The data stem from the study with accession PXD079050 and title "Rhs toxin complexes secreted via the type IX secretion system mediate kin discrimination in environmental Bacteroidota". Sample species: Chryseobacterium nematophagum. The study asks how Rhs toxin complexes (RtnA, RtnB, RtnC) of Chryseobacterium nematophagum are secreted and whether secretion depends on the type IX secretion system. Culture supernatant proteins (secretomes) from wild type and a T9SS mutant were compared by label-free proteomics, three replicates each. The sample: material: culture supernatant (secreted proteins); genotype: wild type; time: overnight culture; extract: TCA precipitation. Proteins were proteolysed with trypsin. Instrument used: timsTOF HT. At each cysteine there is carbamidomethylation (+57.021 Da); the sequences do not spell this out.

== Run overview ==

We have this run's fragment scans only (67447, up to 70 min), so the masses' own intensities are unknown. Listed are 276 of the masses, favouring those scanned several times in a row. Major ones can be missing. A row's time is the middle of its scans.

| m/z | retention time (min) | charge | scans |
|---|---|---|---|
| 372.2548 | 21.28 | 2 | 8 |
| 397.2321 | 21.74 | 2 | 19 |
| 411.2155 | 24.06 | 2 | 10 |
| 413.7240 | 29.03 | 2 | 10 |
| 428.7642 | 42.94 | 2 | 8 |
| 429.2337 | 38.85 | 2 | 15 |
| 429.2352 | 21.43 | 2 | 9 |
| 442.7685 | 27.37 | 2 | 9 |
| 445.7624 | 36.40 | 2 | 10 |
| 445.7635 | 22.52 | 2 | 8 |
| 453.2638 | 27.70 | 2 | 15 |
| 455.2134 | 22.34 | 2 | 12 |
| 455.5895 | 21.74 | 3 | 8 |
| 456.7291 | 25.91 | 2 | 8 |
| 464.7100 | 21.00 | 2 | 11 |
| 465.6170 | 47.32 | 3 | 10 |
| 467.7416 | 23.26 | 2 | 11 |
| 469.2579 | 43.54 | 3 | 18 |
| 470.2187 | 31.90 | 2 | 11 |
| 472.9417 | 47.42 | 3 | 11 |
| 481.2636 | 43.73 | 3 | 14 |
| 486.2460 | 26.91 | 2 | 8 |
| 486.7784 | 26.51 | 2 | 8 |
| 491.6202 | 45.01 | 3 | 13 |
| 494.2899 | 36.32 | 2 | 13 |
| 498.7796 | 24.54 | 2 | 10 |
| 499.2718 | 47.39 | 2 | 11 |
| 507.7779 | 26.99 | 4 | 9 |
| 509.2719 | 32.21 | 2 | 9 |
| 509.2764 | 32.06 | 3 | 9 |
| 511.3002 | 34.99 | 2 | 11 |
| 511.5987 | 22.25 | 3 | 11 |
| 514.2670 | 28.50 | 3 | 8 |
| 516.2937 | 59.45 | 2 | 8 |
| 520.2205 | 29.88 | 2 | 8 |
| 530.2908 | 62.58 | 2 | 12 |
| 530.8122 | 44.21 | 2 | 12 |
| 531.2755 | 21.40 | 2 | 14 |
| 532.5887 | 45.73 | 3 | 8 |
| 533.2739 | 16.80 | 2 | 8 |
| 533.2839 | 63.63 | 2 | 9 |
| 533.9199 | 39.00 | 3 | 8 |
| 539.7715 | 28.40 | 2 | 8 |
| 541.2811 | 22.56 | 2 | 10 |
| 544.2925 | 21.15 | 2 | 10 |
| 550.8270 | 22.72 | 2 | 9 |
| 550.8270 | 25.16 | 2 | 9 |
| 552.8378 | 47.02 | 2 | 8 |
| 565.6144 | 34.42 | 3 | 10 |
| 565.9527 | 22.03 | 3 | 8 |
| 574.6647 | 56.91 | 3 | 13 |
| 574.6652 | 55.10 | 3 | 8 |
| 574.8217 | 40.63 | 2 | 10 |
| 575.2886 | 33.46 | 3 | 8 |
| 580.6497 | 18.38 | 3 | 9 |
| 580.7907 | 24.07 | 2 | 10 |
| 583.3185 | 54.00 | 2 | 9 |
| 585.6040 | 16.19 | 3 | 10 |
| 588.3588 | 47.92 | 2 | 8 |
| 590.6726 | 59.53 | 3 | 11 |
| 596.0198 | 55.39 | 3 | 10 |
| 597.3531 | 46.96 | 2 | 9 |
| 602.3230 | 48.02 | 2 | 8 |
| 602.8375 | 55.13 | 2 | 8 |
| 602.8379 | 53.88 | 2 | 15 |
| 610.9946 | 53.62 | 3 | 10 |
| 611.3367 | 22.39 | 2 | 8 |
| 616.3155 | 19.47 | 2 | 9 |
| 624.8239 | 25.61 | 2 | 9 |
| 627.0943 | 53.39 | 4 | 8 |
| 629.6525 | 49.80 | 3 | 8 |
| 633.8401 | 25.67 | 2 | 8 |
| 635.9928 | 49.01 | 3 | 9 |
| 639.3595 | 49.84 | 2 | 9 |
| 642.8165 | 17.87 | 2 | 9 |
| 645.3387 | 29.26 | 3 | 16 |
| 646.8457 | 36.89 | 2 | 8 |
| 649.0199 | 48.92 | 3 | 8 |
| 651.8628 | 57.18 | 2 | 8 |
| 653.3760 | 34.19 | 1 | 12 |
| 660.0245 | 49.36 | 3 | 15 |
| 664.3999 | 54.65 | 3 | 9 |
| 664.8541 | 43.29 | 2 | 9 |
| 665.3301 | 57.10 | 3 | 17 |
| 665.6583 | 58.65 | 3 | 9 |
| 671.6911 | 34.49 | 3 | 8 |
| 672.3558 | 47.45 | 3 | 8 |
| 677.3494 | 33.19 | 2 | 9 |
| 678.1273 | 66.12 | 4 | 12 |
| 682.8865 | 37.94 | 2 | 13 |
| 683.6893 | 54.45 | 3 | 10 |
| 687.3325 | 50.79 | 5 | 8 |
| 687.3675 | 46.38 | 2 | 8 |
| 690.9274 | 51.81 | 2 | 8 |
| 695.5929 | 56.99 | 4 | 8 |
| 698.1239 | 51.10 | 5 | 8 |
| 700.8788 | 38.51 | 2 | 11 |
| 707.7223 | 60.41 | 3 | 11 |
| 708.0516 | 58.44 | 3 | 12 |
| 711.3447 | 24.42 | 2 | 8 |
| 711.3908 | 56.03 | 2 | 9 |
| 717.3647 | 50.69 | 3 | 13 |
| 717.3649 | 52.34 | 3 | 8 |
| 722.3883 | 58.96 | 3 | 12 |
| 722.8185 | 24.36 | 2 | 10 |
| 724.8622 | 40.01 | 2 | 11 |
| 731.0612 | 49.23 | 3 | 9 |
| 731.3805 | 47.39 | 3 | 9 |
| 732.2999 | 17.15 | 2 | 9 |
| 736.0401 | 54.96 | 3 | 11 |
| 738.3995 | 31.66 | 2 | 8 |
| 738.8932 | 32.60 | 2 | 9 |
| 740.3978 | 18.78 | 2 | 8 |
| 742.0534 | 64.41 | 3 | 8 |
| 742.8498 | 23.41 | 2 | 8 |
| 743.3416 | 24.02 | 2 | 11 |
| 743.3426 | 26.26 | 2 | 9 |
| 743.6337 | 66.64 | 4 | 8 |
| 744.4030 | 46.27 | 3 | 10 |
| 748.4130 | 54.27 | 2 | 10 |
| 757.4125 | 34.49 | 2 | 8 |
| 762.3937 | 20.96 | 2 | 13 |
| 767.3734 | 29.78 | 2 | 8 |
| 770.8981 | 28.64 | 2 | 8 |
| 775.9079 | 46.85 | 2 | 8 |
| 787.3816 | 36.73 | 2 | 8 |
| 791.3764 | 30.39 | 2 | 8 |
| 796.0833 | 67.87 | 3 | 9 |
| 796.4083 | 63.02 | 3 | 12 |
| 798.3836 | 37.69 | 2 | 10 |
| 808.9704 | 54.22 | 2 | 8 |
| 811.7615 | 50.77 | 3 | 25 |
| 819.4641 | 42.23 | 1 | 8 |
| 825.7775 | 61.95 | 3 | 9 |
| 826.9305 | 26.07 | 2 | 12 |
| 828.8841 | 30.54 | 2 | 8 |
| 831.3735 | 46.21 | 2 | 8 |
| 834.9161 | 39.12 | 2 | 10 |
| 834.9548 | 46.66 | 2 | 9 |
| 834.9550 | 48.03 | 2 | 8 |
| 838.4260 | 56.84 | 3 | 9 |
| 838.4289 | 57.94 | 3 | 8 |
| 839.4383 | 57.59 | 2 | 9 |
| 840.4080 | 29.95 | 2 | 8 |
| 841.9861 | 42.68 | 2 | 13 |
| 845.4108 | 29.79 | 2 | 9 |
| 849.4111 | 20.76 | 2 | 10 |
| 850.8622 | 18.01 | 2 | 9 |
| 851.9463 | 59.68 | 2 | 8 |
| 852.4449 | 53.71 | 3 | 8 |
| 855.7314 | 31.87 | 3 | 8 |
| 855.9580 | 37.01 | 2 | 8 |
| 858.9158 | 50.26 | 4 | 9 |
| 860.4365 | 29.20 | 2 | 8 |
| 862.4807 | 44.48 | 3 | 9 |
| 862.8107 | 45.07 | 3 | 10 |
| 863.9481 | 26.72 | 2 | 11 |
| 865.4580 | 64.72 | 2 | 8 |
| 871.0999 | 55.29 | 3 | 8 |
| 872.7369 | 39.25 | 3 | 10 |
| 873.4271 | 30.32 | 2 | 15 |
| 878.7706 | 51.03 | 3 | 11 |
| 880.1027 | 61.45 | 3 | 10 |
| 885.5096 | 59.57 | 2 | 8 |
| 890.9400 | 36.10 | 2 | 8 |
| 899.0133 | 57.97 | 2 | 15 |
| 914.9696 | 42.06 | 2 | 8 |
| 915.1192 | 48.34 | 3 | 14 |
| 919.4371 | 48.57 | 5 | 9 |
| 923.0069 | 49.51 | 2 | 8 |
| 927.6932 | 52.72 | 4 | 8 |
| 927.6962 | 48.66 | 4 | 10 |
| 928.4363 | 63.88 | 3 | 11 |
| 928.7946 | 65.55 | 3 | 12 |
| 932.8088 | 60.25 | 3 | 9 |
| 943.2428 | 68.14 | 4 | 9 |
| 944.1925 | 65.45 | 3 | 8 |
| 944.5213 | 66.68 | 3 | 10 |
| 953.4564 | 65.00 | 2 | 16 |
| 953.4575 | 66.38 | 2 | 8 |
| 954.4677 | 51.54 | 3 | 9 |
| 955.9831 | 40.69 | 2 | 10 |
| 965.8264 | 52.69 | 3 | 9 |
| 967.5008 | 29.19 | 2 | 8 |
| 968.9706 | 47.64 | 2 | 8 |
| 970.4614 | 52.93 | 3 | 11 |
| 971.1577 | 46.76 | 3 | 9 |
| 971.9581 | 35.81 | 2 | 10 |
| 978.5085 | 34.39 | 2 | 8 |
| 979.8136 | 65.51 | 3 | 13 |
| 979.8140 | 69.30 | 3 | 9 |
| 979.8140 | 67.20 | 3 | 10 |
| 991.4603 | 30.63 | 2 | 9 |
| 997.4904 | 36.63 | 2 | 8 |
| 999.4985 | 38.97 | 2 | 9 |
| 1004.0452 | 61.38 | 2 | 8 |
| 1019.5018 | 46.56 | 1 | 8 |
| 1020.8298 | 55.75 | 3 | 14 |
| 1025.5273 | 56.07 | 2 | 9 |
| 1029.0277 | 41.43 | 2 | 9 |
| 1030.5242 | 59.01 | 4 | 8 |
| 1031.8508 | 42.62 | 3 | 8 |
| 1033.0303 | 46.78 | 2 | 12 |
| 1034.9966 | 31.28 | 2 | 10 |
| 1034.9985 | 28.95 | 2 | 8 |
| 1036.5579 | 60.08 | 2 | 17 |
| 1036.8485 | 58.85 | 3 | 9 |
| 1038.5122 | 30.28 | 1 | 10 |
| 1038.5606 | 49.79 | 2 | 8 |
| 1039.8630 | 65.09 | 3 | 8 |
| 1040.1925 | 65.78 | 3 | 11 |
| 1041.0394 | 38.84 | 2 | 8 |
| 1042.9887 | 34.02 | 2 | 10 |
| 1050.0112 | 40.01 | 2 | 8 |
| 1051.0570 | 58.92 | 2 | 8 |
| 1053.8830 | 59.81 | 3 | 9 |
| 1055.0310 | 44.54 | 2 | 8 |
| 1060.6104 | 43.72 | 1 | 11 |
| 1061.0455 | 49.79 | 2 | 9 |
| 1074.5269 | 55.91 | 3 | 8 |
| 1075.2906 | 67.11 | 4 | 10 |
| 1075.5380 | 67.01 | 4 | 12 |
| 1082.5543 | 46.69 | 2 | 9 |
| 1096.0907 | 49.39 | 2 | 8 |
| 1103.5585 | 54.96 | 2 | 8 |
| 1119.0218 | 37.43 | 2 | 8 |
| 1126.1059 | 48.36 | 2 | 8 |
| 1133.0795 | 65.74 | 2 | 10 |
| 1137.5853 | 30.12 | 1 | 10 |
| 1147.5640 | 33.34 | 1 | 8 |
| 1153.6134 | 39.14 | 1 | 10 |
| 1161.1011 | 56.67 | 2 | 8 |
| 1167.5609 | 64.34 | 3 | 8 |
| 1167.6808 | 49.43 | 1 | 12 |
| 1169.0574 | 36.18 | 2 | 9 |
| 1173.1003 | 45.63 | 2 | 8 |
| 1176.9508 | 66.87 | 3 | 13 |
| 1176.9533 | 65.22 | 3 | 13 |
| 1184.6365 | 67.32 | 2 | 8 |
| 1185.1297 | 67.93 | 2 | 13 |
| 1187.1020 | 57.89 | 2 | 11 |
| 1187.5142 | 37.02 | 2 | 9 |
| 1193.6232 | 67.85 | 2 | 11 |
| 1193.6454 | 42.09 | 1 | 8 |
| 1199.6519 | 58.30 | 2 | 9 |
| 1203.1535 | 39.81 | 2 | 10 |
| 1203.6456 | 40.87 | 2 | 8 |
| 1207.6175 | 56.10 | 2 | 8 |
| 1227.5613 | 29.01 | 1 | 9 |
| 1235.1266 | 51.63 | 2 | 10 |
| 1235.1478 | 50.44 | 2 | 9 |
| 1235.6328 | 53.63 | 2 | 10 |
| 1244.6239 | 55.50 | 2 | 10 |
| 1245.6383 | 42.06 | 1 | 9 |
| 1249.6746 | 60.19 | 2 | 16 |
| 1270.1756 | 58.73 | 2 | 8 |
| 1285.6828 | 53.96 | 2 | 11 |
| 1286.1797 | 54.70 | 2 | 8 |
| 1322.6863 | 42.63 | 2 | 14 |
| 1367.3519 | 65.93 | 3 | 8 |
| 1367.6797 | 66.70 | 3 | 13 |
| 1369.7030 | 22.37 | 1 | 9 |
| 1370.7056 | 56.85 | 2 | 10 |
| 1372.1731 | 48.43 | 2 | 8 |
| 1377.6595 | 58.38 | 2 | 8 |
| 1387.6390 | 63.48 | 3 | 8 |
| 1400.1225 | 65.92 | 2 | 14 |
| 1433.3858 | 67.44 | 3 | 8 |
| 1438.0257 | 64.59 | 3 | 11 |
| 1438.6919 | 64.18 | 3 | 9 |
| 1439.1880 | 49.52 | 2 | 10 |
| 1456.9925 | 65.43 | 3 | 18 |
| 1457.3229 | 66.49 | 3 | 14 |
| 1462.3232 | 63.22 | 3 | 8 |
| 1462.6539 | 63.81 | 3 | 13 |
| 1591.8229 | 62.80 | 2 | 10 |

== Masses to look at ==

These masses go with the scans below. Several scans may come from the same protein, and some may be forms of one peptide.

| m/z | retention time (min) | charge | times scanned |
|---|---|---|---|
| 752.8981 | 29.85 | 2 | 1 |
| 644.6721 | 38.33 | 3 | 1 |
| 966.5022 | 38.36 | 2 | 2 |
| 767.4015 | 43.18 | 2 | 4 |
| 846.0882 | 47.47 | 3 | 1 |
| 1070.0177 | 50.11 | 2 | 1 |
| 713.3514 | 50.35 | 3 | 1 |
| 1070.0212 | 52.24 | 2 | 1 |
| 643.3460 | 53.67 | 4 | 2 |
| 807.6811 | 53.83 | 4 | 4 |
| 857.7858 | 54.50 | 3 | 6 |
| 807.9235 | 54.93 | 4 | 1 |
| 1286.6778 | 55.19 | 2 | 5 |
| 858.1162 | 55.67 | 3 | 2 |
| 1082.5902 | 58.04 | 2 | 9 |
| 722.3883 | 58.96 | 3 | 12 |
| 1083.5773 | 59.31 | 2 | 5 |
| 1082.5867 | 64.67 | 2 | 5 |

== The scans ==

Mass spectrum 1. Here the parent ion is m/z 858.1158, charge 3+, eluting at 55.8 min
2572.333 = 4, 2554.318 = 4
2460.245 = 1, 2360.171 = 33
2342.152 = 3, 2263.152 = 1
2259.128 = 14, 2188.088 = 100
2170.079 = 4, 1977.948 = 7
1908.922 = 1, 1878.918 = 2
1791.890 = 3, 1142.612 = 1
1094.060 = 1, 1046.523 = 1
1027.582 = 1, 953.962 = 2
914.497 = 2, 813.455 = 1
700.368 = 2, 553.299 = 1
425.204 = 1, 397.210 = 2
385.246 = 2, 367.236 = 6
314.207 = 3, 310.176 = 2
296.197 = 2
Putative IDs:
* LVTAPLAN[Deamidated]GTFNTQ[Deamidated]DLTLFKDYK, possible
* LVTAPLAN[Deamidated]GTFN[Deamidated]TQDLTLFKDYK, possible
Same sequence; the site is what is uncertain.
Peak assignments, assuming the first: 296.197 (b3-H2O), 310.176 (y2), 314.207 (b3), 367.236 (b4-H2O), 385.246 (b4), 397.210 (internal PLAN[Deamidated]), 425.204 (y3), 553.299 (y4), 700.368 (y5), 813.455 (y6), 914.497 (y7), 953.962 (y16++), 1027.582 (y8), 1142.612 (y9), 1791.890 (y15), 1977.948 (y17), 2170.079 (y19-H2O), 2188.088 (y19), 2259.128 (y20), 2263.152 (b21), 2342.152 (y21-H2O), 2360.171 (y21), 2572.333 (parent)

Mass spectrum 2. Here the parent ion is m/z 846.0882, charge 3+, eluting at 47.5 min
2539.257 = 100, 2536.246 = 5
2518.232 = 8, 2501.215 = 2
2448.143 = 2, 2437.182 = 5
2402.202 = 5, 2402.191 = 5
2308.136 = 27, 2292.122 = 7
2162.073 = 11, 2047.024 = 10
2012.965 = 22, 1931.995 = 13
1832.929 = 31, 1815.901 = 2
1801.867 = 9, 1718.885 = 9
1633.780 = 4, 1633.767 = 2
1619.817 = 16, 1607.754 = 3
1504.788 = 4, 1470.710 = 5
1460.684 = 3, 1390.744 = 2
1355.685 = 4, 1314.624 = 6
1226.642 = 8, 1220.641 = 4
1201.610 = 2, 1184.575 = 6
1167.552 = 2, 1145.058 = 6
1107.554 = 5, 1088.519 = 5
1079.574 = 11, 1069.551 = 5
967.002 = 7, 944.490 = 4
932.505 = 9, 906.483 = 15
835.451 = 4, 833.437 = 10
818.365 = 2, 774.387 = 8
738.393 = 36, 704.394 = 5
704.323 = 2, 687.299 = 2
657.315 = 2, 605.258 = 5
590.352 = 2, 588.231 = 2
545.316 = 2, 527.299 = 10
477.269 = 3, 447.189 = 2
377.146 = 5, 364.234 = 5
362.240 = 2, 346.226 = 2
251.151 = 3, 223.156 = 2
Putative IDs:
* VEFNDVNVDNGILYAVGGDKNGAR, confident
Peak assignments: 377.146 (internal FND), 545.316 (y5), 588.231 (b5-NH3), 605.258 (b5), 687.299 (b6-NH3), 704.323 (b6), 774.387 (y8), 818.365 (b7), 944.490 (y10), 1107.554 (y11), 1220.641 (y12), 1390.744 (y14), 1504.788 (y15), 1619.817 (y16), 1718.885 (y17), 1801.867 (b17-H2O), 1815.901 (y18-NH3), 1832.929 (y18), 1931.995 (y19), 2047.024 (y20), 2308.136 (y22), 2437.182 (y23), 2536.246 (parent)

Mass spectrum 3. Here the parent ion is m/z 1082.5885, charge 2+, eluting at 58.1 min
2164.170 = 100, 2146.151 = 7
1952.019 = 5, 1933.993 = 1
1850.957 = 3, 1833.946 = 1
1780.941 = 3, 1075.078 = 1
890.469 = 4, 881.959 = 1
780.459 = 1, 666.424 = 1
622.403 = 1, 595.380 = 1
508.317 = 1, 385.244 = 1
Putative IDs:
* LVTAPLANGTFNTQDLTLFK, probable
Peak assignments: 385.244 (b4), 508.317 (y4), 595.380 (b6), 666.424 (b7), 780.459 (b8), 881.959 (y16-NH3++), 890.469 (y16++), 1833.946 (y17-NH3), 1850.957 (y17), 1933.993 (y18-H2O), 1952.019 (y18), 2164.170 (parent)

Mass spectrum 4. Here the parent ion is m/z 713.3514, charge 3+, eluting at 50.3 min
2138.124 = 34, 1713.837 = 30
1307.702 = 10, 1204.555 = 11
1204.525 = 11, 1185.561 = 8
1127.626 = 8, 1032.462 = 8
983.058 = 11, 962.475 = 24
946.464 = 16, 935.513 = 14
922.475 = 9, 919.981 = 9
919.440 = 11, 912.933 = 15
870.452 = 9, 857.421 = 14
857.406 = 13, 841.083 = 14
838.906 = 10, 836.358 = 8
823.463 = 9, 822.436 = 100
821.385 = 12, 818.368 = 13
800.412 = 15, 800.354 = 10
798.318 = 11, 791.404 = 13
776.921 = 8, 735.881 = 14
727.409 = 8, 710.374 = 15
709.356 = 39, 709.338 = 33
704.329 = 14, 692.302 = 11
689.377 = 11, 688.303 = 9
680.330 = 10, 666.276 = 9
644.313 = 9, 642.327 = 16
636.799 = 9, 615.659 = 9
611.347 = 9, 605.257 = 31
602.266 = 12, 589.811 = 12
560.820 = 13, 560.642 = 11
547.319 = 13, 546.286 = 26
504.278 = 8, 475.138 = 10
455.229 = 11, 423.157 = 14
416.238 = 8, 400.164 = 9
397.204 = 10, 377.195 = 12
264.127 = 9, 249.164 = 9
Compared with scan 2, this peptide measures about 398.21 Da lighter. Recurring here: scan 2's b5, b6 and b7. Moved by the same mass: that scan's y10 to 546.286 (y6 here), y11 to 709.356 (y7 here), y12 to 822.436 (y8 here).
Putative IDs:
* VEFNDVNVDNGILYAVGGDK, probable
Peak assignments: 546.286 (y6), 605.257 (b5), 680.330 (y19+++), 704.329 (b6), 709.356 (y7), 800.354 (b7-H2O), 818.368 (b7), 822.436 (y8), 935.513 (y9), 946.464 (y18-H2O++), 1032.462 (b9)

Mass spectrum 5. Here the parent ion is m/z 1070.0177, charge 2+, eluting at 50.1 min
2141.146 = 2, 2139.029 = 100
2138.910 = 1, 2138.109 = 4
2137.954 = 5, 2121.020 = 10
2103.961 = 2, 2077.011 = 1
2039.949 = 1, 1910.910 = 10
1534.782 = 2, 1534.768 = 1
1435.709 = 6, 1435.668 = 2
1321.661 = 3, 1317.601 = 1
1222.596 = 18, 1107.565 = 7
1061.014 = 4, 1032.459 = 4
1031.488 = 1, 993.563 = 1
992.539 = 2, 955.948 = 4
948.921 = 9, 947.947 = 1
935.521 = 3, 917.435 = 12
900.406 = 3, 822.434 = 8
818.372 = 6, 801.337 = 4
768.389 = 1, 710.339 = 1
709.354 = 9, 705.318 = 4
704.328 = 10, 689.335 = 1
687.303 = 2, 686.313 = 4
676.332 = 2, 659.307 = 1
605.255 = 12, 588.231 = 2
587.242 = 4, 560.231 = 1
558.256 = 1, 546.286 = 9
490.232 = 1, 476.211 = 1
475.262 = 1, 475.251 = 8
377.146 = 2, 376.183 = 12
Against scan 4, this peptide measures about 0.99 Da heavier. Recurring here: that scan's b5, b6, b7, b9, y6, y7, y8 and y9.
Putative IDs:
* VEFNDVNVDN[Deamidated]GILYAVGGDK, confident
Peak assignments: 376.183 (b3), 377.146 (internal FND), 475.251 (y5), 476.211 (internal FNDV), 490.232 (b4), 546.286 (y6), 587.242 (b5-H2O), 588.231 (b5-NH3), 605.255 (b5), 676.332 (a6), 686.313 (b6-H2O), 687.303 (b6-NH3), 704.328 (b6), 709.354 (y7), 801.337 (b7-NH3), 818.372 (b7), 822.434 (y8), 900.406 (b8-NH3), 917.435 (b8), 935.521 (y9), 955.948 (y18++), 992.539 (y10), 1032.459 (b9), 1061.014 (parent-H2O++), 1107.565 (y11), 1222.596 (y12), 1317.601 (b12), 1321.661 (y13), 1435.709 (y14), 1534.768 (y15), 1910.910 (y18), 2039.949 (y19), 2139.029 (parent)

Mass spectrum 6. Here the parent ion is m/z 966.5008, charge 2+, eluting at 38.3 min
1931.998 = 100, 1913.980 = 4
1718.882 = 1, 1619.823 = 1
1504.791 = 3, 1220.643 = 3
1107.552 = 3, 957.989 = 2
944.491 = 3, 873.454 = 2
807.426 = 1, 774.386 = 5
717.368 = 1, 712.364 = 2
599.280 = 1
Against scan 2, the neutral mass is about 604.26 Da lighter. Recurring here: scan 2's y8, y10, y11, y12, y15, y16 and y17.
Putative IDs:
* VNVDNGILYAVGGDKNGAR, confident
Peak assignments: 599.280 (b6), 712.364 (b7), 717.368 (y7), 774.386 (y8), 873.454 (y9), 944.491 (y10), 957.989 (parent-NH3++), 1107.552 (y11), 1220.643 (y12), 1504.791 (y15), 1619.823 (y16), 1718.882 (y17), 1931.998 (parent)

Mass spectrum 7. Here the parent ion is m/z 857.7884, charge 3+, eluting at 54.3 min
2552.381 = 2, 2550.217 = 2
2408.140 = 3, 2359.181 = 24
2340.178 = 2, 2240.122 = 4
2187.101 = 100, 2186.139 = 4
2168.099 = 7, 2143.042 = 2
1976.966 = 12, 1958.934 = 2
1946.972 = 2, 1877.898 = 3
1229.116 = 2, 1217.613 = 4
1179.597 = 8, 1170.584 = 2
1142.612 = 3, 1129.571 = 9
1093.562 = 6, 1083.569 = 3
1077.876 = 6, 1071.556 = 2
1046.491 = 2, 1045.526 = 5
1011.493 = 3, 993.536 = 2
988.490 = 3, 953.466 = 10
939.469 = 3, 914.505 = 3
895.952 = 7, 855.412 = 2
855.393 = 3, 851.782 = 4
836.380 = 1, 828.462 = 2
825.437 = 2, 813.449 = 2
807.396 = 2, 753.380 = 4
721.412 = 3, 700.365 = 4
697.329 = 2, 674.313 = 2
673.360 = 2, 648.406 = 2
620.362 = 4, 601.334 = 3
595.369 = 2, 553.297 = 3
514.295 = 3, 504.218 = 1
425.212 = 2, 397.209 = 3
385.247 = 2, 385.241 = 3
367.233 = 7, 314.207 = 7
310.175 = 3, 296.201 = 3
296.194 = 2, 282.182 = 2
Putative IDs:
* LVTAPLAN[Deamidated]GTFNTQDLTLFKDYK, confident
Peak assignments: 282.182 (internal APL), 296.194 (b3-H2O), 310.175 (y2), 314.207 (b3), 367.233 (b4-H2O), 385.247 (b4), 397.209 (internal PLAN[Deamidated]), 514.295 (y8++), 553.297 (y4), 648.406 (b7-H2O), 700.365 (y5), 753.380 (y20+++), 813.449 (y6), 851.782 (parent-H2O+++), 895.952 (y15++), 914.505 (y7), 953.466 (y16++), 1045.526 (y18++), 1129.571 (y20++), 1142.612 (y9), 1958.934 (y17-H2O), 1976.966 (y17), 2187.101 (y19), 2240.122 (y20-H2O), 2359.181 (y21)

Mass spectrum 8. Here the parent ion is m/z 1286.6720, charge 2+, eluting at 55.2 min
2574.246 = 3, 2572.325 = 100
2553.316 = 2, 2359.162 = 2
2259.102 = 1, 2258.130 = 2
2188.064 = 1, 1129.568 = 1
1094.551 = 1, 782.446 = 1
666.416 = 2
Putative IDs:
* LVTAPLAN[Deamidated]GTFNTQDLTLFKDYK picked at isotope +1, possible
Peak assignments: 666.416 (b7), 1129.568 (y20++), 2258.130 (y20), 2359.162 (y21)

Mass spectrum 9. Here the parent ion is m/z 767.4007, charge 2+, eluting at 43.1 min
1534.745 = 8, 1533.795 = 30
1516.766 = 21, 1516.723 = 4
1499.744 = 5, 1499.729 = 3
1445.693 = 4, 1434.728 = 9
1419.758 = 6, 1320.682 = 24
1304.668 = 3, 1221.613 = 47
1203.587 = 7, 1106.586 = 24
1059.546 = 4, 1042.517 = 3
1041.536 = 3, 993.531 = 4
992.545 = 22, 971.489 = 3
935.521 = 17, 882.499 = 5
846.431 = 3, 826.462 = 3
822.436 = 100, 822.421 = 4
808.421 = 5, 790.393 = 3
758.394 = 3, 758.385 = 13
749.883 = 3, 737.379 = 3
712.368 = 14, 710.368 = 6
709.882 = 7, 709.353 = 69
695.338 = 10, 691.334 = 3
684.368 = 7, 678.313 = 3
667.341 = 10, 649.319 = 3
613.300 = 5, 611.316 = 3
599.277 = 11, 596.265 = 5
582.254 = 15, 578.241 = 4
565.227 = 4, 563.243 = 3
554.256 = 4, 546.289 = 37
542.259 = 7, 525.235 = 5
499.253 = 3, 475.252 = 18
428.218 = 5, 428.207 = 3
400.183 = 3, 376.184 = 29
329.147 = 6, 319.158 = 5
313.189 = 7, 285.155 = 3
Against scan 6, this peptide measures about 398.20 Da lighter. The peaks in common include scan 6's b6 and b7. Moved by the same mass: scan 6's y8 to 376.184 (y4 here), y9 to 475.252 (y5 here), y10 to 546.289 (y6 here), y11 to 709.353 (y7 here), y12 to 822.436 (y8 here).
Putative IDs:
* VNVDNGILYAVGGDK, confident
Peak assignments: 285.155 (internal NGI), 313.189 (b3), 319.158 (y3), 329.147 (internal NVD), 376.184 (y4), 400.183 (internal DNGI), 428.218 (b4), 475.252 (y5), 525.235 (b5-NH3), 542.259 (b5), 546.289 (y6), 582.254 (b6-NH3), 599.277 (b6), 611.316 (y12++), 684.368 (a7), 691.334 (y7-H2O), 695.338 (b7-NH3), 709.353 (y7), 712.368 (b7), 758.394 (parent-H2O++), 808.421 (b8-NH3), 822.436 (y8), 935.521 (y9), 971.489 (b9-NH3), 992.545 (y10), 1041.536 (b10-H2O), 1042.517 (b10-NH3), 1059.546 (b10), 1106.586 (y11), 1221.613 (y12), 1320.682 (y13), 1434.728 (y14), 1533.795 (parent)

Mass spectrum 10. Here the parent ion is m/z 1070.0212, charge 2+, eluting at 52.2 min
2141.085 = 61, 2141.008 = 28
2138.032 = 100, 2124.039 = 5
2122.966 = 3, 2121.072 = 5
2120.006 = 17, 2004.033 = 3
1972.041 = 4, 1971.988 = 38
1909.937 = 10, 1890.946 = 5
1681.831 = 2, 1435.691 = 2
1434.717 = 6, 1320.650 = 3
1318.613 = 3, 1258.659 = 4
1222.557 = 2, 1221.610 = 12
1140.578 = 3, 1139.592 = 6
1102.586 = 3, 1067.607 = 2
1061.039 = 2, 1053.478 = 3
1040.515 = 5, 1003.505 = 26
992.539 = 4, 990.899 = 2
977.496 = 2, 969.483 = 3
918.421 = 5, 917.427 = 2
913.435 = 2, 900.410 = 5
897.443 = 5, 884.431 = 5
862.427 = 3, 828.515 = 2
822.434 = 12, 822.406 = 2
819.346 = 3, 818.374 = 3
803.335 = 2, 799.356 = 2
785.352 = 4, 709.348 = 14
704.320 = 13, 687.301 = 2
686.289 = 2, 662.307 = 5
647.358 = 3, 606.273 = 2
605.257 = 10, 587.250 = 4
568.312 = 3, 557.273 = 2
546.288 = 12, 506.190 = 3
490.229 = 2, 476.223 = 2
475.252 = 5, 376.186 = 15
Putative IDs:
* VEFNDVNVDNGILYAVGGDK picked at isotope +1, likely
* VEFNDVN[Deamidated]VDNGILYAVGGDK, unlikely
The extra dalton could be deamidation or an isotope peak.
Peak assignments, assuming the first: 376.186 (b3), 475.252 (y5), 490.229 (b4), 506.190 (internal EFND), 546.288 (y6), 587.250 (b5-H2O), 605.257 (b5), 687.301 (b6-NH3), 704.320 (b6), 709.348 (y7), 818.374 (b7), 822.434 (y8), 900.410 (b8-NH3), 917.427 (b8), 992.539 (y10), 1221.610 (y12), 1434.717 (y14), 1909.937 (y18), 2138.032 (parent)

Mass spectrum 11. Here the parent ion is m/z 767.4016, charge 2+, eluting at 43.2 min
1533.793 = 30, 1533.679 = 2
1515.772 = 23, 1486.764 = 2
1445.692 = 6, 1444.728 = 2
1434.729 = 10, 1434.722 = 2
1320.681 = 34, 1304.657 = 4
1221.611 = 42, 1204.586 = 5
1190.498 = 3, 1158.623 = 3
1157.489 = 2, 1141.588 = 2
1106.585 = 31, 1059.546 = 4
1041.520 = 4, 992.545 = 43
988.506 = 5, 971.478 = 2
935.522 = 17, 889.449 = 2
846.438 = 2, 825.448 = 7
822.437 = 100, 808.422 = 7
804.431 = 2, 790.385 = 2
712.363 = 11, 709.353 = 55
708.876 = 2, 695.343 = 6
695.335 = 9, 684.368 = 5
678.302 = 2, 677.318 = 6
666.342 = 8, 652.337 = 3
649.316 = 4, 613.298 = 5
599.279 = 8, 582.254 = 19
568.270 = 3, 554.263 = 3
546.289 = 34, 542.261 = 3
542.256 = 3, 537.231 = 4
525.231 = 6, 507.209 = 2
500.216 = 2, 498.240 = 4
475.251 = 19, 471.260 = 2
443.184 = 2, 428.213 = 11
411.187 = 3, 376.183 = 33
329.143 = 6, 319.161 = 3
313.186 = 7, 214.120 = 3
The same precursor as scan 9 and at about the same time. The peaks in common include that scan's y7, y8, y9, y10, y11, y12, y13 and y14.
Putative IDs:
* VNVDNGILYAVGGDK, confident
Peak assignments: 214.120 (b2), 313.186 (b3), 319.161 (y3), 329.143 (internal NVD), 376.183 (y4), 411.187 (b4-NH3), 428.213 (b4), 475.251 (y5), 525.231 (b5-NH3), 542.256 (b5), 546.289 (y6), 582.254 (b6-NH3), 599.279 (b6), 652.337 (y13-NH3++), 684.368 (a7), 695.335 (b7-NH3), 709.353 (y7), 712.363 (b7), 804.431 (y8-H2O), 808.422 (b8-NH3), 822.437 (y8), 825.448 (b8), 935.522 (y9), 971.478 (b9-NH3), 988.506 (b9), 992.545 (y10), 1059.546 (b10), 1106.585 (y11), 1141.588 (b11-NH3), 1158.623 (b11), 1204.586 (y12-NH3), 1221.611 (y12), 1320.681 (y13), 1434.722 (y14), 1533.793 (parent)

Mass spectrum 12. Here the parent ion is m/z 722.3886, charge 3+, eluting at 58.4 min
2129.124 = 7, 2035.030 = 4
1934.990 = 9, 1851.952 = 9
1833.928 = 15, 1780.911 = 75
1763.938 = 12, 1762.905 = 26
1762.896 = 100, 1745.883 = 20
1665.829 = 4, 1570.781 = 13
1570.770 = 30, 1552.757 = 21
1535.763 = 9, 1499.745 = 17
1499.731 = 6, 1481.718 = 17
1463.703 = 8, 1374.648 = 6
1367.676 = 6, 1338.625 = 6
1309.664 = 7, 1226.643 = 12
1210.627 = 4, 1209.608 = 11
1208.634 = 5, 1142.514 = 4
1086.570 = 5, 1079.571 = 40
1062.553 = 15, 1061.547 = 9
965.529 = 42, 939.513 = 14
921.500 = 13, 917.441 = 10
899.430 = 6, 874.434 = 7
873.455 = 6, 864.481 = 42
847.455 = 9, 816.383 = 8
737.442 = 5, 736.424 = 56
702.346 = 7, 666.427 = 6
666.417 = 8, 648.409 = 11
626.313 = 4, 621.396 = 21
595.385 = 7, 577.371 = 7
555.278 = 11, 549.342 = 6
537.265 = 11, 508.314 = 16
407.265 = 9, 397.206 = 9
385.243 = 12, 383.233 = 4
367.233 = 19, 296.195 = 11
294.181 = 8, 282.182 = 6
Relative to scan 3, this peptide measures about 0.98 Da heavier. Recurring here: that scan's b4, b6, b7 and y4. Shifted by that mass: that scan's y17 to 1851.952.
Putative IDs:
* LVTAPLAN[Deamidated]GTFNTQDLTLFK, probable
Peak assignments: 282.182 (internal APL), 294.181 (y2), 296.195 (b3-H2O), 367.233 (b4-H2O), 385.243 (b4), 397.206 (internal PLAN[Deamidated]), 407.265 (y3), 508.314 (y4), 555.278 (internal PLAN[Deamidated]GT), 577.371 (b6-H2O), 595.385 (b6), 621.396 (y5), 648.409 (b7-H2O), 666.417 (b7), 736.424 (y6), 847.455 (y7-NH3), 864.481 (y7), 921.500 (b10-H2O), 939.513 (b10), 965.529 (y8), 1062.553 (y9-NH3), 1079.571 (y9), 1208.634 (y10-H2O), 1209.608 (y10-NH3), 1226.643 (y10), 1367.676 (y12-NH3), 1481.718 (y13-H2O), 1499.731 (y13), 1552.757 (y14-H2O), 1570.770 (y14), 1762.905 (y16-H2O), 1780.911 (y16), 1833.928 (y17-H2O), 1851.952 (y17), 1934.990 (y18-H2O), 2035.030 (y19-NH3)

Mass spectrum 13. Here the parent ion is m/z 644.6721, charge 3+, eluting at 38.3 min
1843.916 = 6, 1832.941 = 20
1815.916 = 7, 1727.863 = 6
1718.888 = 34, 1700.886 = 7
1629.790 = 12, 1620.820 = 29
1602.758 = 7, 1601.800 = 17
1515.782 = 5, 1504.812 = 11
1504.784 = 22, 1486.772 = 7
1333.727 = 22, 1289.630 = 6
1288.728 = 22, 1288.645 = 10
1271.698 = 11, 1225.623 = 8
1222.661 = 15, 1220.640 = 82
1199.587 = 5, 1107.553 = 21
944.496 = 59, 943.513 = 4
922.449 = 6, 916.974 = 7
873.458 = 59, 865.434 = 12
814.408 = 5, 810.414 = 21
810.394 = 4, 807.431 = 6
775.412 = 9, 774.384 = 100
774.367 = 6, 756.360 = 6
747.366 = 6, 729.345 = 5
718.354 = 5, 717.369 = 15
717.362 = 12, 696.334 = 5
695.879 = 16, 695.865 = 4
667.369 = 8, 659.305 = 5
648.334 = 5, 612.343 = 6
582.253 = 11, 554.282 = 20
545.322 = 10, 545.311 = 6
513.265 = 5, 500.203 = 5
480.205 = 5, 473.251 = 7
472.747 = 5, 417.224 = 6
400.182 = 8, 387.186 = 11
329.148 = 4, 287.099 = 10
The same neutral mass as scan 6, at another charge and at about the same time. Recurring here: scan 6's y7, y8, y9, y10, y11, y12, y15 and y17.
Putative IDs:
* VNVDNGILYAVGGDKNGAR, confident
Peak assignments: 287.099 (internal DNG), 329.148 (internal NVD), 400.182 (internal DNGI), 417.224 (y4), 472.747 (y10++), 545.311 (y5), 554.282 (y11++), 582.253 (b6-NH3), 667.369 (y13++), 695.879 (y14++), 717.362 (y7), 774.384 (y8), 807.431 (b8-H2O), 810.414 (y16++), 873.458 (y9), 916.974 (y18++), 944.496 (y10), 1107.553 (y11), 1220.640 (y12), 1333.727 (y13), 1486.772 (y15-H2O), 1504.784 (y15), 1515.782 (b15), 1601.800 (y16-H2O), 1700.886 (y17-H2O), 1718.888 (y17), 1815.916 (y18-NH3), 1832.941 (y18)

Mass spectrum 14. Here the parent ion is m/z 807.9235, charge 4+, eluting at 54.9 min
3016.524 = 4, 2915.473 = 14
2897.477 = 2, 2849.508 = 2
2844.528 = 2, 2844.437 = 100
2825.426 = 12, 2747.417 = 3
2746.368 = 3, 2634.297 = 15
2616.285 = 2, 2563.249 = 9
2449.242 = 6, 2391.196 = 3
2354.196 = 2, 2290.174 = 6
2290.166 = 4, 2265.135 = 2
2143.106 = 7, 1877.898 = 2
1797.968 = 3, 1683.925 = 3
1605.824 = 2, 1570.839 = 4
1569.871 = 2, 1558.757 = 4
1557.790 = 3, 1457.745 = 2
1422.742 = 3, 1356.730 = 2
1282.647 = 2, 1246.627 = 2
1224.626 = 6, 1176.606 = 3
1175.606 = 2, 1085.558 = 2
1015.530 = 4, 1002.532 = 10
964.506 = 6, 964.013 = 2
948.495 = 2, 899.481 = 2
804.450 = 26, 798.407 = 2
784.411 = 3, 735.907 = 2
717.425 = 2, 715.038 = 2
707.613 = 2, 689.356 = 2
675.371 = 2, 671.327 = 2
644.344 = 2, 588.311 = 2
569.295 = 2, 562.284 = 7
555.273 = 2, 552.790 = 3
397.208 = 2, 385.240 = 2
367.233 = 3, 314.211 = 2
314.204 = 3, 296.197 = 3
Compared with scan 7, the neutral mass is about 657.32 Da heavier. The peaks in common include scan 7's b3 and b4. Moved by the same mass, divided by the ion's charge: scan 7's y15++ to 1224.626 (y22++ here), y17 to 2634.297 (y24 here), y19 to 2844.437 (y26 here), y21 to 3016.524 (y28 here).
Putative IDs:
* LVTAPLAN[Deamidated]GTFNTQ[Deamidated]DLTLFKDYKLPSSSGK, possible
* LVTAPLAN[Deamidated]GTFN[Deamidated]TQDLTLFKDYKLPSSSGK, possible
Same sequence; the site is what is uncertain.
Peak assignments, assuming the first: 296.197 (b3-H2O), 314.204 (b3), 367.233 (b4-H2O), 385.240 (b4), 397.208 (internal PLAN[Deamidated]), 562.284 (y6), 675.371 (y7), 715.038 (y19+++), 964.506 (y17++), 1224.626 (y22++), 1356.730 (y12), 1422.742 (y26++), 1570.839 (y14), 1683.925 (y15), 2143.106 (y19), 2290.166 (y20), 2391.196 (y21), 2563.249 (y23), 2616.285 (y24-H2O), 2634.297 (y24), 2747.417 (y25), 2844.437 (y26), 2897.477 (y27-H2O), 2915.473 (y27), 3016.524 (y28)

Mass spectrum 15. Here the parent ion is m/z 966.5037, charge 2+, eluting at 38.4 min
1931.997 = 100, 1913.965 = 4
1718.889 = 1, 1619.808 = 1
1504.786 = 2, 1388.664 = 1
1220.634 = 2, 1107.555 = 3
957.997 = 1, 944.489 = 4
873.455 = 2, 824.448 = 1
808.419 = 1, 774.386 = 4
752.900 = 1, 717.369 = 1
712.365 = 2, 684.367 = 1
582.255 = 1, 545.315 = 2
Same neutral mass as scan 13, at another charge and at about the same time. Shared peaks include that scan's y7, y8, y9, y10, y11, y12, y15 and y17.
Putative IDs:
* VNVDNGILYAVGGDKNGAR, confident
Peak assignments: 545.315 (y5), 582.255 (b6-NH3), 684.367 (a7), 712.365 (b7), 717.369 (y7), 752.900 (y15++), 774.386 (y8), 808.419 (b8-NH3), 873.455 (y9), 944.489 (y10), 957.997 (parent-NH3++), 1107.555 (y11), 1220.634 (y12), 1504.786 (y15), 1619.808 (y16), 1718.889 (y17), 1931.997 (parent)

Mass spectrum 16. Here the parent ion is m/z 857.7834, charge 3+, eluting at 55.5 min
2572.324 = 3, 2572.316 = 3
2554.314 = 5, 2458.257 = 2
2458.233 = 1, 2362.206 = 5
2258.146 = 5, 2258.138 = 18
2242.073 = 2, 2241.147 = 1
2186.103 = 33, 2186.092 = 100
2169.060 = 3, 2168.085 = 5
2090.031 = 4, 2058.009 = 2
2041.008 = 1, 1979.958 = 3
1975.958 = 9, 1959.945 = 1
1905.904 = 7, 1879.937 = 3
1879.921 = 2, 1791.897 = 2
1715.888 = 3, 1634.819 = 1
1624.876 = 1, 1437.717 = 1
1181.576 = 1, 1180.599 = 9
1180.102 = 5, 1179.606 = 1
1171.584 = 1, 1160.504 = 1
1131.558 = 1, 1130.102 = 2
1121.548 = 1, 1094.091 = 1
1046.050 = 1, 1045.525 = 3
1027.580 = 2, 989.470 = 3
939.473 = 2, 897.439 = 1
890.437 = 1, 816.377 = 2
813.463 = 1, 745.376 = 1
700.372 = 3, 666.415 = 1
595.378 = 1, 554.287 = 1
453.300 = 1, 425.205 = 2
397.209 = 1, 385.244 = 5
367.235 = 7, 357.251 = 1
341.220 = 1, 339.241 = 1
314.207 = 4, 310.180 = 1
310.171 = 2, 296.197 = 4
Putative IDs:
* LVTAPLAN[Deamidated]GTFNTQDLTLFKDYK, possible
* LVTAPLANGTFNTQ[Deamidated]DLTLFKDYK, unlikely
* LVTAPLANGTFN[Deamidated]TQDLTLFKDYK, unlikely
Same sequence; the site is what is uncertain.
Peak assignments, assuming the first: 296.197 (b3-H2O), 310.180 (y2), 314.207 (b3), 357.251 (a4), 367.235 (b4-H2O), 385.244 (b4), 397.209 (internal PLAN[Deamidated]), 425.205 (y3), 595.378 (b6), 666.415 (b7), 700.372 (y5), 813.463 (y6), 1027.580 (y8), 1045.525 (y18++), 1171.584 (y21-NH3++), 1180.102 (y21++), 1180.599 (y21++ 13C), 1715.888 (y14-H2O), 1905.904 (y16), 1959.945 (y17-NH3), 2090.031 (y18), 2169.060 (y19-H2O), 2241.147 (y20-NH3), 2258.138 (y20), 2458.257 (y22)

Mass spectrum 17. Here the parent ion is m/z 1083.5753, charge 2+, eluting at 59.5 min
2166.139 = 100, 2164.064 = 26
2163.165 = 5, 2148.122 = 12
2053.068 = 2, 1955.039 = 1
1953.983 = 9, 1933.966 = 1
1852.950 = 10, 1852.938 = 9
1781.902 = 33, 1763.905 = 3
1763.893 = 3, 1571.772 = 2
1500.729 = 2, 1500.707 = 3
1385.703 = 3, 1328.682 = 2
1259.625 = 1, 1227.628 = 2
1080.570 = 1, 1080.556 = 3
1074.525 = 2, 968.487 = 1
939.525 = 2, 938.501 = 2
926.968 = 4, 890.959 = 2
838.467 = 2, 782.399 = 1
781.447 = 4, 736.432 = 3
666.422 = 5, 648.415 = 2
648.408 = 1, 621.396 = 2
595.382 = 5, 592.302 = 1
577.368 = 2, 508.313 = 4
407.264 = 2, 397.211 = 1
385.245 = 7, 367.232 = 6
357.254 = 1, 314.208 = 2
Relative to scan 12, this peptide measures about 0.99 Da heavier. Shared peaks include scan 12's b4, b6, b7, b10, y3, y4, y5 and y6. Moved by the same mass: that scan's y9 to 1080.556, y10 to 1227.628, y13 to 1500.729, y14 to 1571.772, y16 to 1781.902.
Putative IDs:
* LVTAPLAN[Deamidated]GTFNTQ[Deamidated]DLTLFK, possible
* LVTAPLAN[Deamidated]GTFN[Deamidated]TQDLTLFK, possible
Same sequence; the site is what is uncertain.
Peak assignments, assuming the first: 314.208 (b3), 367.232 (b4-H2O), 385.245 (b4), 397.211 (internal PLAN[Deamidated]), 407.264 (y3), 508.313 (y4), 577.368 (b6-H2O), 595.382 (b6), 621.396 (y5), 648.408 (b7-H2O), 666.422 (b7), 736.432 (y6), 781.447 (b8), 838.467 (b9), 926.968 (y17++), 939.525 (b10), 968.487 (y18-H2O++), 1080.556 (y9), 1227.628 (y10), 1328.682 (y11), 1385.703 (y12), 1500.729 (y13), 1571.772 (y14), 1763.893 (y16-H2O), 1781.902 (y16), 1852.938 (y17), 1953.983 (y18), 2053.068 (y19), 2166.139 (parent)

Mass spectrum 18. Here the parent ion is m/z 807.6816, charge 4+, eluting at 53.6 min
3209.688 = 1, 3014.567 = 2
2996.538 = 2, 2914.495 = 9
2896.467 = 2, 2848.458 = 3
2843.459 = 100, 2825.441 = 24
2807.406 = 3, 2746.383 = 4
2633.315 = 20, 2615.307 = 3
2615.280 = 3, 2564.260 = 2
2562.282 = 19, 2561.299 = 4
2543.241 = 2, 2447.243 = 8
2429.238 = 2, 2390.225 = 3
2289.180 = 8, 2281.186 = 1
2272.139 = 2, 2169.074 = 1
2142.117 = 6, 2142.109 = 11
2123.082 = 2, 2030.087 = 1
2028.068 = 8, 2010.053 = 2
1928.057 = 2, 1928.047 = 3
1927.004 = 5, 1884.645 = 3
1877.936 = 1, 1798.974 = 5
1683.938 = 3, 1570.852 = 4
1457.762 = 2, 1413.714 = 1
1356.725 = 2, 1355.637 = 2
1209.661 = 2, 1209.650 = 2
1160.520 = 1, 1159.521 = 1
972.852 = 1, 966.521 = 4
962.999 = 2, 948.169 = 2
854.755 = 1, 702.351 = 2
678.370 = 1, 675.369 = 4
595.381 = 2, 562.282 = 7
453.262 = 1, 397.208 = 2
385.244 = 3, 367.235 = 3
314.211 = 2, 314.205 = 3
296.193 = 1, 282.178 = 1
Compared with scan 7, the neutral mass is about 656.35 Da heavier. The peaks in common include scan 7's b3 and b4. Moved by the same mass: scan 7's y2 to 966.521 (y9 here), y4 to 1209.650 (y11 here), y5 to 1356.725 (y12 here), y7 to 1570.852 (y14 here), y9 to 1798.974 (y16 here).
Putative IDs:
* LVTAPLAN[Deamidated]GTFNTQDLTLFKDYKLPSSSGK, probable
* LVTAPLANGTFNTQDLTLFKDYKLPSSSGK picked at isotope +1, unlikely
The extra dalton could be deamidation or an isotope peak.
Peak assignments, assuming the first: 296.193 (b3-H2O), 314.205 (b3), 367.235 (b4-H2O), 385.244 (b4), 397.208 (internal PLAN[Deamidated]), 562.282 (y6), 595.381 (b6), 675.369 (y7), 854.755 (y23+++), 966.521 (y9), 1209.650 (y11), 1356.725 (y12), 1413.714 (y26-NH3++), 1457.762 (y27++), 1570.852 (y14), 1683.938 (y15), 1798.974 (y16), 1927.004 (y17), 2010.053 (y18-H2O), 2028.068 (y18), 2142.109 (y19), 2272.139 (y20-NH3), 2289.180 (y20), 2390.225 (y21), 2429.238 (y22-H2O), 2447.243 (y22), 2562.282 (y23), 2615.307 (y24-H2O), 2633.315 (y24), 2746.383 (y25), 2825.441 (y26-H2O), 2843.459 (y26), 2896.467 (y27-H2O), 2914.495 (y27)

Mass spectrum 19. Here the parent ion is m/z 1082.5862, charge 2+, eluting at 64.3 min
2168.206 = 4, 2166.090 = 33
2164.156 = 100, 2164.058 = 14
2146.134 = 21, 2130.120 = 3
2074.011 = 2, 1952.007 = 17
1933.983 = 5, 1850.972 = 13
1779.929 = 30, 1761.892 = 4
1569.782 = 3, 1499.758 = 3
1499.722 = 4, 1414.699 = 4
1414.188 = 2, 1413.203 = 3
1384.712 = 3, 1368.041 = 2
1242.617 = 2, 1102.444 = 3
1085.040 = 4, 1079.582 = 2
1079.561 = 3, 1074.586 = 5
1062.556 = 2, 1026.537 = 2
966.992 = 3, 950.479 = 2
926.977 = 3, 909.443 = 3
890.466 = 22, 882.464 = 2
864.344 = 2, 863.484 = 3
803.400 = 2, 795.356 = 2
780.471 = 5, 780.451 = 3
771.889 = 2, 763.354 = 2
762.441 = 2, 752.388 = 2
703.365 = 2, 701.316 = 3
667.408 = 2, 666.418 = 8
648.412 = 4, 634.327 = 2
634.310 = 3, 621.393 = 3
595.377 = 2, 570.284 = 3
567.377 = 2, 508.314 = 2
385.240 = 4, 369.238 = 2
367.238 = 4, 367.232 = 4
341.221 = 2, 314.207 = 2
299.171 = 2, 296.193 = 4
The same precursor as scan 3, but 6 min later. Shared peaks include scan 3's b4, b6, b7, b8, y4, y16++, y17 and y18.
Putative IDs:
* LVTAPLANGTFNTQDLTLFK, probable
Peak assignments: 296.193 (b3-H2O), 299.171 (internal LAN), 314.207 (b3), 367.232 (b4-H2O), 385.240 (b4), 508.314 (y4), 595.377 (b6), 621.393 (y5), 648.412 (b7-H2O), 666.418 (b7), 762.441 (b8-H2O), 780.471 (b8), 890.466 (y16++), 1062.556 (y9-NH3), 1079.582 (y9), 1384.712 (y12), 1569.782 (y14), 1761.892 (y16-H2O), 1779.929 (y16), 1850.972 (y17), 1933.983 (y18-H2O), 1952.007 (y18), 2164.156 (parent)

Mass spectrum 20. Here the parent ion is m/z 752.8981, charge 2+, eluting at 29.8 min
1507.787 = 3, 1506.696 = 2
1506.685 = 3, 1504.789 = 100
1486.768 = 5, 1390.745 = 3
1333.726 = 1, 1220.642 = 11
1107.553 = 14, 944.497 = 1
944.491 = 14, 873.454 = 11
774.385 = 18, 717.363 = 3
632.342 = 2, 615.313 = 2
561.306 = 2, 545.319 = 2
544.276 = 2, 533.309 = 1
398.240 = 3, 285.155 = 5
Compared with scan 6, the neutral mass is about 427.21 Da lighter. Shared peaks include scan 6's y7, y8, y9, y10, y11 and y12. Moved by the same mass: that scan's b7 to 285.155 (b3 here).
Putative IDs:
* NGILYAVGGDKNGAR, confident
Peak assignments: 285.155 (b3), 398.240 (b4), 533.309 (a5), 544.276 (b5-NH3), 545.319 (y5), 561.306 (b5), 615.313 (b6-NH3), 632.342 (b6), 717.363 (y7), 774.385 (y8), 873.454 (y9), 944.491 (y10), 1107.553 (y11), 1220.642 (y12), 1333.726 (y13), 1390.745 (y14), 1504.789 (parent)

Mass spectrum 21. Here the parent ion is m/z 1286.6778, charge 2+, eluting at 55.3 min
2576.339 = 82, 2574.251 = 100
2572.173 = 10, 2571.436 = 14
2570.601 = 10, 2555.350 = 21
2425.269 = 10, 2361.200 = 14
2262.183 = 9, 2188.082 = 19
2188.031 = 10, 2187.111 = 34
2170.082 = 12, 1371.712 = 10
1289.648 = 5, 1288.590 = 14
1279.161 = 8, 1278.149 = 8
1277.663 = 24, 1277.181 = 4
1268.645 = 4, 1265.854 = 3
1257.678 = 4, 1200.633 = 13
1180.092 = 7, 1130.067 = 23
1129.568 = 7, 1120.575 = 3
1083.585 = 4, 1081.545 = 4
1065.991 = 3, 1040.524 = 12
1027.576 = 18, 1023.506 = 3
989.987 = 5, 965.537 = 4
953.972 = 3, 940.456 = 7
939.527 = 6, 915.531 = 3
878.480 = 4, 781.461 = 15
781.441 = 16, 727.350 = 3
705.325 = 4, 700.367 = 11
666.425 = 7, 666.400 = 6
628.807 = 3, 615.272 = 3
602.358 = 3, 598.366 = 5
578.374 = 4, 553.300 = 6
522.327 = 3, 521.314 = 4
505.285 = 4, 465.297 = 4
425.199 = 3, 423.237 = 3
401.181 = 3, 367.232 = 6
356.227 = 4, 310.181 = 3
Putative IDs:
* LVTAPLAN[Deamidated]GTFNTQDLTLFKDYK picked at isotope +1, probable
Peak assignments: 310.181 (y2), 367.232 (b4-H2O), 425.199 (y3), 553.300 (y4), 666.425 (b7), 700.367 (y5), 781.441 (b8), 939.527 (b10), 1027.576 (y8), 1120.575 (y20-H2O++), 1129.568 (y20++), 1130.067 (y20++ 13C), 1180.092 (y21++), 1200.633 (b12), 1277.181 (parent-H2O++), 1277.663 (parent-NH3++), 1371.712 (y11), 2170.082 (y19-NH3), 2187.111 (y19), 2262.183 (b21), 2425.269 (b22)

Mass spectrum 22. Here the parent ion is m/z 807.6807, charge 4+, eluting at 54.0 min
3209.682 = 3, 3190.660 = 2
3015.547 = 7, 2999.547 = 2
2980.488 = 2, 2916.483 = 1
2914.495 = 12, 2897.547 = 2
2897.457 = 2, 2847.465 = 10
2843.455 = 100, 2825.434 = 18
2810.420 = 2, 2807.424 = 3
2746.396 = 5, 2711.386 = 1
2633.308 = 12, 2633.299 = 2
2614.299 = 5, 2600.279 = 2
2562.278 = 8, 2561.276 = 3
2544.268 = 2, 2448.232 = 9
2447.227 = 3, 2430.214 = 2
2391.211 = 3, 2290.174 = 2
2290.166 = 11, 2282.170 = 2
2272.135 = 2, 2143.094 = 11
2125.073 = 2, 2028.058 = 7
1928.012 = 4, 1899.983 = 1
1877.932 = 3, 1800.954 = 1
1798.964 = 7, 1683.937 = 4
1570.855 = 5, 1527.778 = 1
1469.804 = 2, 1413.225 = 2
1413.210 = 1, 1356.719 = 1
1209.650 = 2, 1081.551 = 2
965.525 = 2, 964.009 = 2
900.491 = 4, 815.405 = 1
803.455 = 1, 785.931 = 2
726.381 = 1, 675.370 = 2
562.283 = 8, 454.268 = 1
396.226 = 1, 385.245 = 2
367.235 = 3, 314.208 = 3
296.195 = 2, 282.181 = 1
Same precursor as scan 18 and at about the same time. A modification may sit on another residue here, which would move the fragments between the two sites. The peaks in common include scan 18's y15, y16, y18, y23, y24, y25, y26 and y27.
Putative IDs:
* LVTAPLANGTFN[Deamidated]TQDLTLFKDYKLPSSSGK, likely
* LVTAPLANGTFNTQ[Deamidated]DLTLFKDYKLPSSSGK, unlikely
* LVTAPLAN[Deamidated]GTFNTQDLTLFKDYKLPSSSGK, unlikely
Same sequence; the site is what is uncertain.
Peak assignments, assuming the first: 282.181 (internal APL), 296.195 (b3-H2O), 314.208 (b3), 367.235 (b4-H2O), 385.245 (b4), 396.226 (internal PLAN), 562.283 (y6), 675.370 (y7), 785.931 (y14++), 964.009 (y17++), 1081.551 (y10), 1209.650 (y11), 1356.719 (y12), 1413.225 (y26-H2O++), 1469.804 (y13), 1570.855 (y14), 1683.937 (y15), 1798.964 (y16), 2028.058 (y18), 2125.073 (y19-H2O), 2143.094 (y19), 2272.135 (y20-H2O), 2290.166 (y20), 2391.211 (y21), 2430.214 (y22-H2O), 2448.232 (y22), 2544.268 (y23-H2O), 2562.278 (y23), 2633.308 (y24), 2746.396 (y25), 2825.434 (y26-H2O), 2843.455 (y26), 2897.457 (y27-NH3), 2914.495 (y27), 3015.547 (y28)

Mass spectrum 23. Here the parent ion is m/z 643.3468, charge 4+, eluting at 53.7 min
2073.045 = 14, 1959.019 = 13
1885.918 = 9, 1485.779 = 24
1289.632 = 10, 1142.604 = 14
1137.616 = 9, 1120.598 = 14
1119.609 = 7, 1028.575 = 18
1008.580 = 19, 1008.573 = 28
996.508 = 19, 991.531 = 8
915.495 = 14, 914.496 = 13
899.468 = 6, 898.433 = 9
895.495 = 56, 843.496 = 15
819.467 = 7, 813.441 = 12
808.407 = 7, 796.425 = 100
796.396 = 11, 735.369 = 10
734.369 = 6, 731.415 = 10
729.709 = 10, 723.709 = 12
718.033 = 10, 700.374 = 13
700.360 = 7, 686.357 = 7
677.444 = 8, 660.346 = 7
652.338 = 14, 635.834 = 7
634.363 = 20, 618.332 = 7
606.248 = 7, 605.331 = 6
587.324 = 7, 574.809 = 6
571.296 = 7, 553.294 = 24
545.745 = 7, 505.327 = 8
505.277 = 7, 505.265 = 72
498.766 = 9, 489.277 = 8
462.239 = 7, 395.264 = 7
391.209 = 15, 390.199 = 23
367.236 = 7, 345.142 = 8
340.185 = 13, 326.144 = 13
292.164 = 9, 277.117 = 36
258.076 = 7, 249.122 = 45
Compared with scan 7, this peptide measures about 0.99 Da lighter. Shared peaks include scan 7's y4, y5, y6, y7 and y9.
Putative IDs:
* LVTAPLANGTFNTQDLTLFKDYK, probable
Peak assignments: 292.164 (y2-H2O), 367.236 (b4-H2O), 553.294 (y4), 635.834 (y10++), 686.357 (y11++), 700.360 (y5), 734.369 (y12-H2O++), 796.425 (y6-NH3), 808.407 (y13-NH3++), 813.441 (y6), 819.467 (b9-H2O), 914.496 (y7), 915.495 (y7 13C), 1142.604 (y9)

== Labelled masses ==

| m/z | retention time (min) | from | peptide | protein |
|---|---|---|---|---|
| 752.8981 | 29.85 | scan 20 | NGILYAVGGDKNGAR | Uncharacterized protein (A0A3M7LFH3) |
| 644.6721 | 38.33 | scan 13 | VNVDNGILYAVGGDKNGAR | Uncharacterized protein (A0A3M7LFH3) |
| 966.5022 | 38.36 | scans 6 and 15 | VNVDNGILYAVGGDKNGAR | Uncharacterized protein (A0A3M7LFH3) |
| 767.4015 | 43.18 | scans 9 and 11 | VNVDNGILYAVGGDK | Uncharacterized protein (A0A3M7LFH3) |
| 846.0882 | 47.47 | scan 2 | VEFNDVNVDNGILYAVGGDKNGAR | Uncharacterized protein (A0A3M7LFH3) |
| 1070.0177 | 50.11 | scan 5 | VEFNDVNVDN[Deamidated]GILYAVGGDK | Uncharacterized protein (A0A3M7LFH3) |
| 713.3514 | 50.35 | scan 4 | VEFNDVNVDNGILYAVGGDK | Uncharacterized protein (A0A3M7LFH3) |
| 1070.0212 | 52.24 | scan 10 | VEFNDVNVDNGILYAVGGDK picked at isotope +1 (uncertain) | Uncharacterized protein (A0A3M7LFH3) |
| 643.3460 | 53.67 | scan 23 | LVTAPLANGTFNTQDLTLFKDYK | Uncharacterized protein (A0A3M7LFH3) |
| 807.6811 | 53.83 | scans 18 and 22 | LVTAPLAN[Deamidated]GTFNTQDLTLFKDYKLPSSSGK | Uncharacterized protein (A0A3M7LFH3) |
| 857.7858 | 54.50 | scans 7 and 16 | LVTAPLAN[Deamidated]GTFNTQDLTLFKDYK | Uncharacterized protein (A0A3M7LFH3) |
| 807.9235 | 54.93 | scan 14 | LVTAPLAN[Deamidated]GTFNTQ[Deamidated]DLTLFKDYKLPSSSGK (site uncertain) | Uncharacterized protein (A0A3M7LFH3) |
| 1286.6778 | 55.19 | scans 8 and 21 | LVTAPLAN[Deamidated]GTFNTQDLTLFKDYK picked at isotope +1 | Uncharacterized protein (A0A3M7LFH3) |
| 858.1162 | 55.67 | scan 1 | LVTAPLAN[Deamidated]GTFNTQ[Deamidated]DLTLFKDYK (site uncertain) | Uncharacterized protein (A0A3M7LFH3) |
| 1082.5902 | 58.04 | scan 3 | LVTAPLANGTFNTQDLTLFK | Uncharacterized protein (A0A3M7LFH3) |
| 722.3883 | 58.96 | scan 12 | LVTAPLAN[Deamidated]GTFNTQDLTLFK | Uncharacterized protein (A0A3M7LFH3) |
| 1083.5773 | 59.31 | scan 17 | LVTAPLAN[Deamidated]GTFNTQ[Deamidated]DLTLFK (site uncertain) | Uncharacterized protein (A0A3M7LFH3) |
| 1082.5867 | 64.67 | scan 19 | LVTAPLANGTFNTQDLTLFK | Uncharacterized protein (A0A3M7LFH3) |

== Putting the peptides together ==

- Scans 1, 2, 3, 4, 5, 6, 7, 9, 10, 11, 12, 13, 14, 15, 16, 17, 18, 19, 20, 21, 22 and 23: 8 peptides of Uncharacterized protein (D1632_05035, A0A3M7LFH3). These scans cover residues 474-527 of its 733 residues. Scan 8 may belong here too.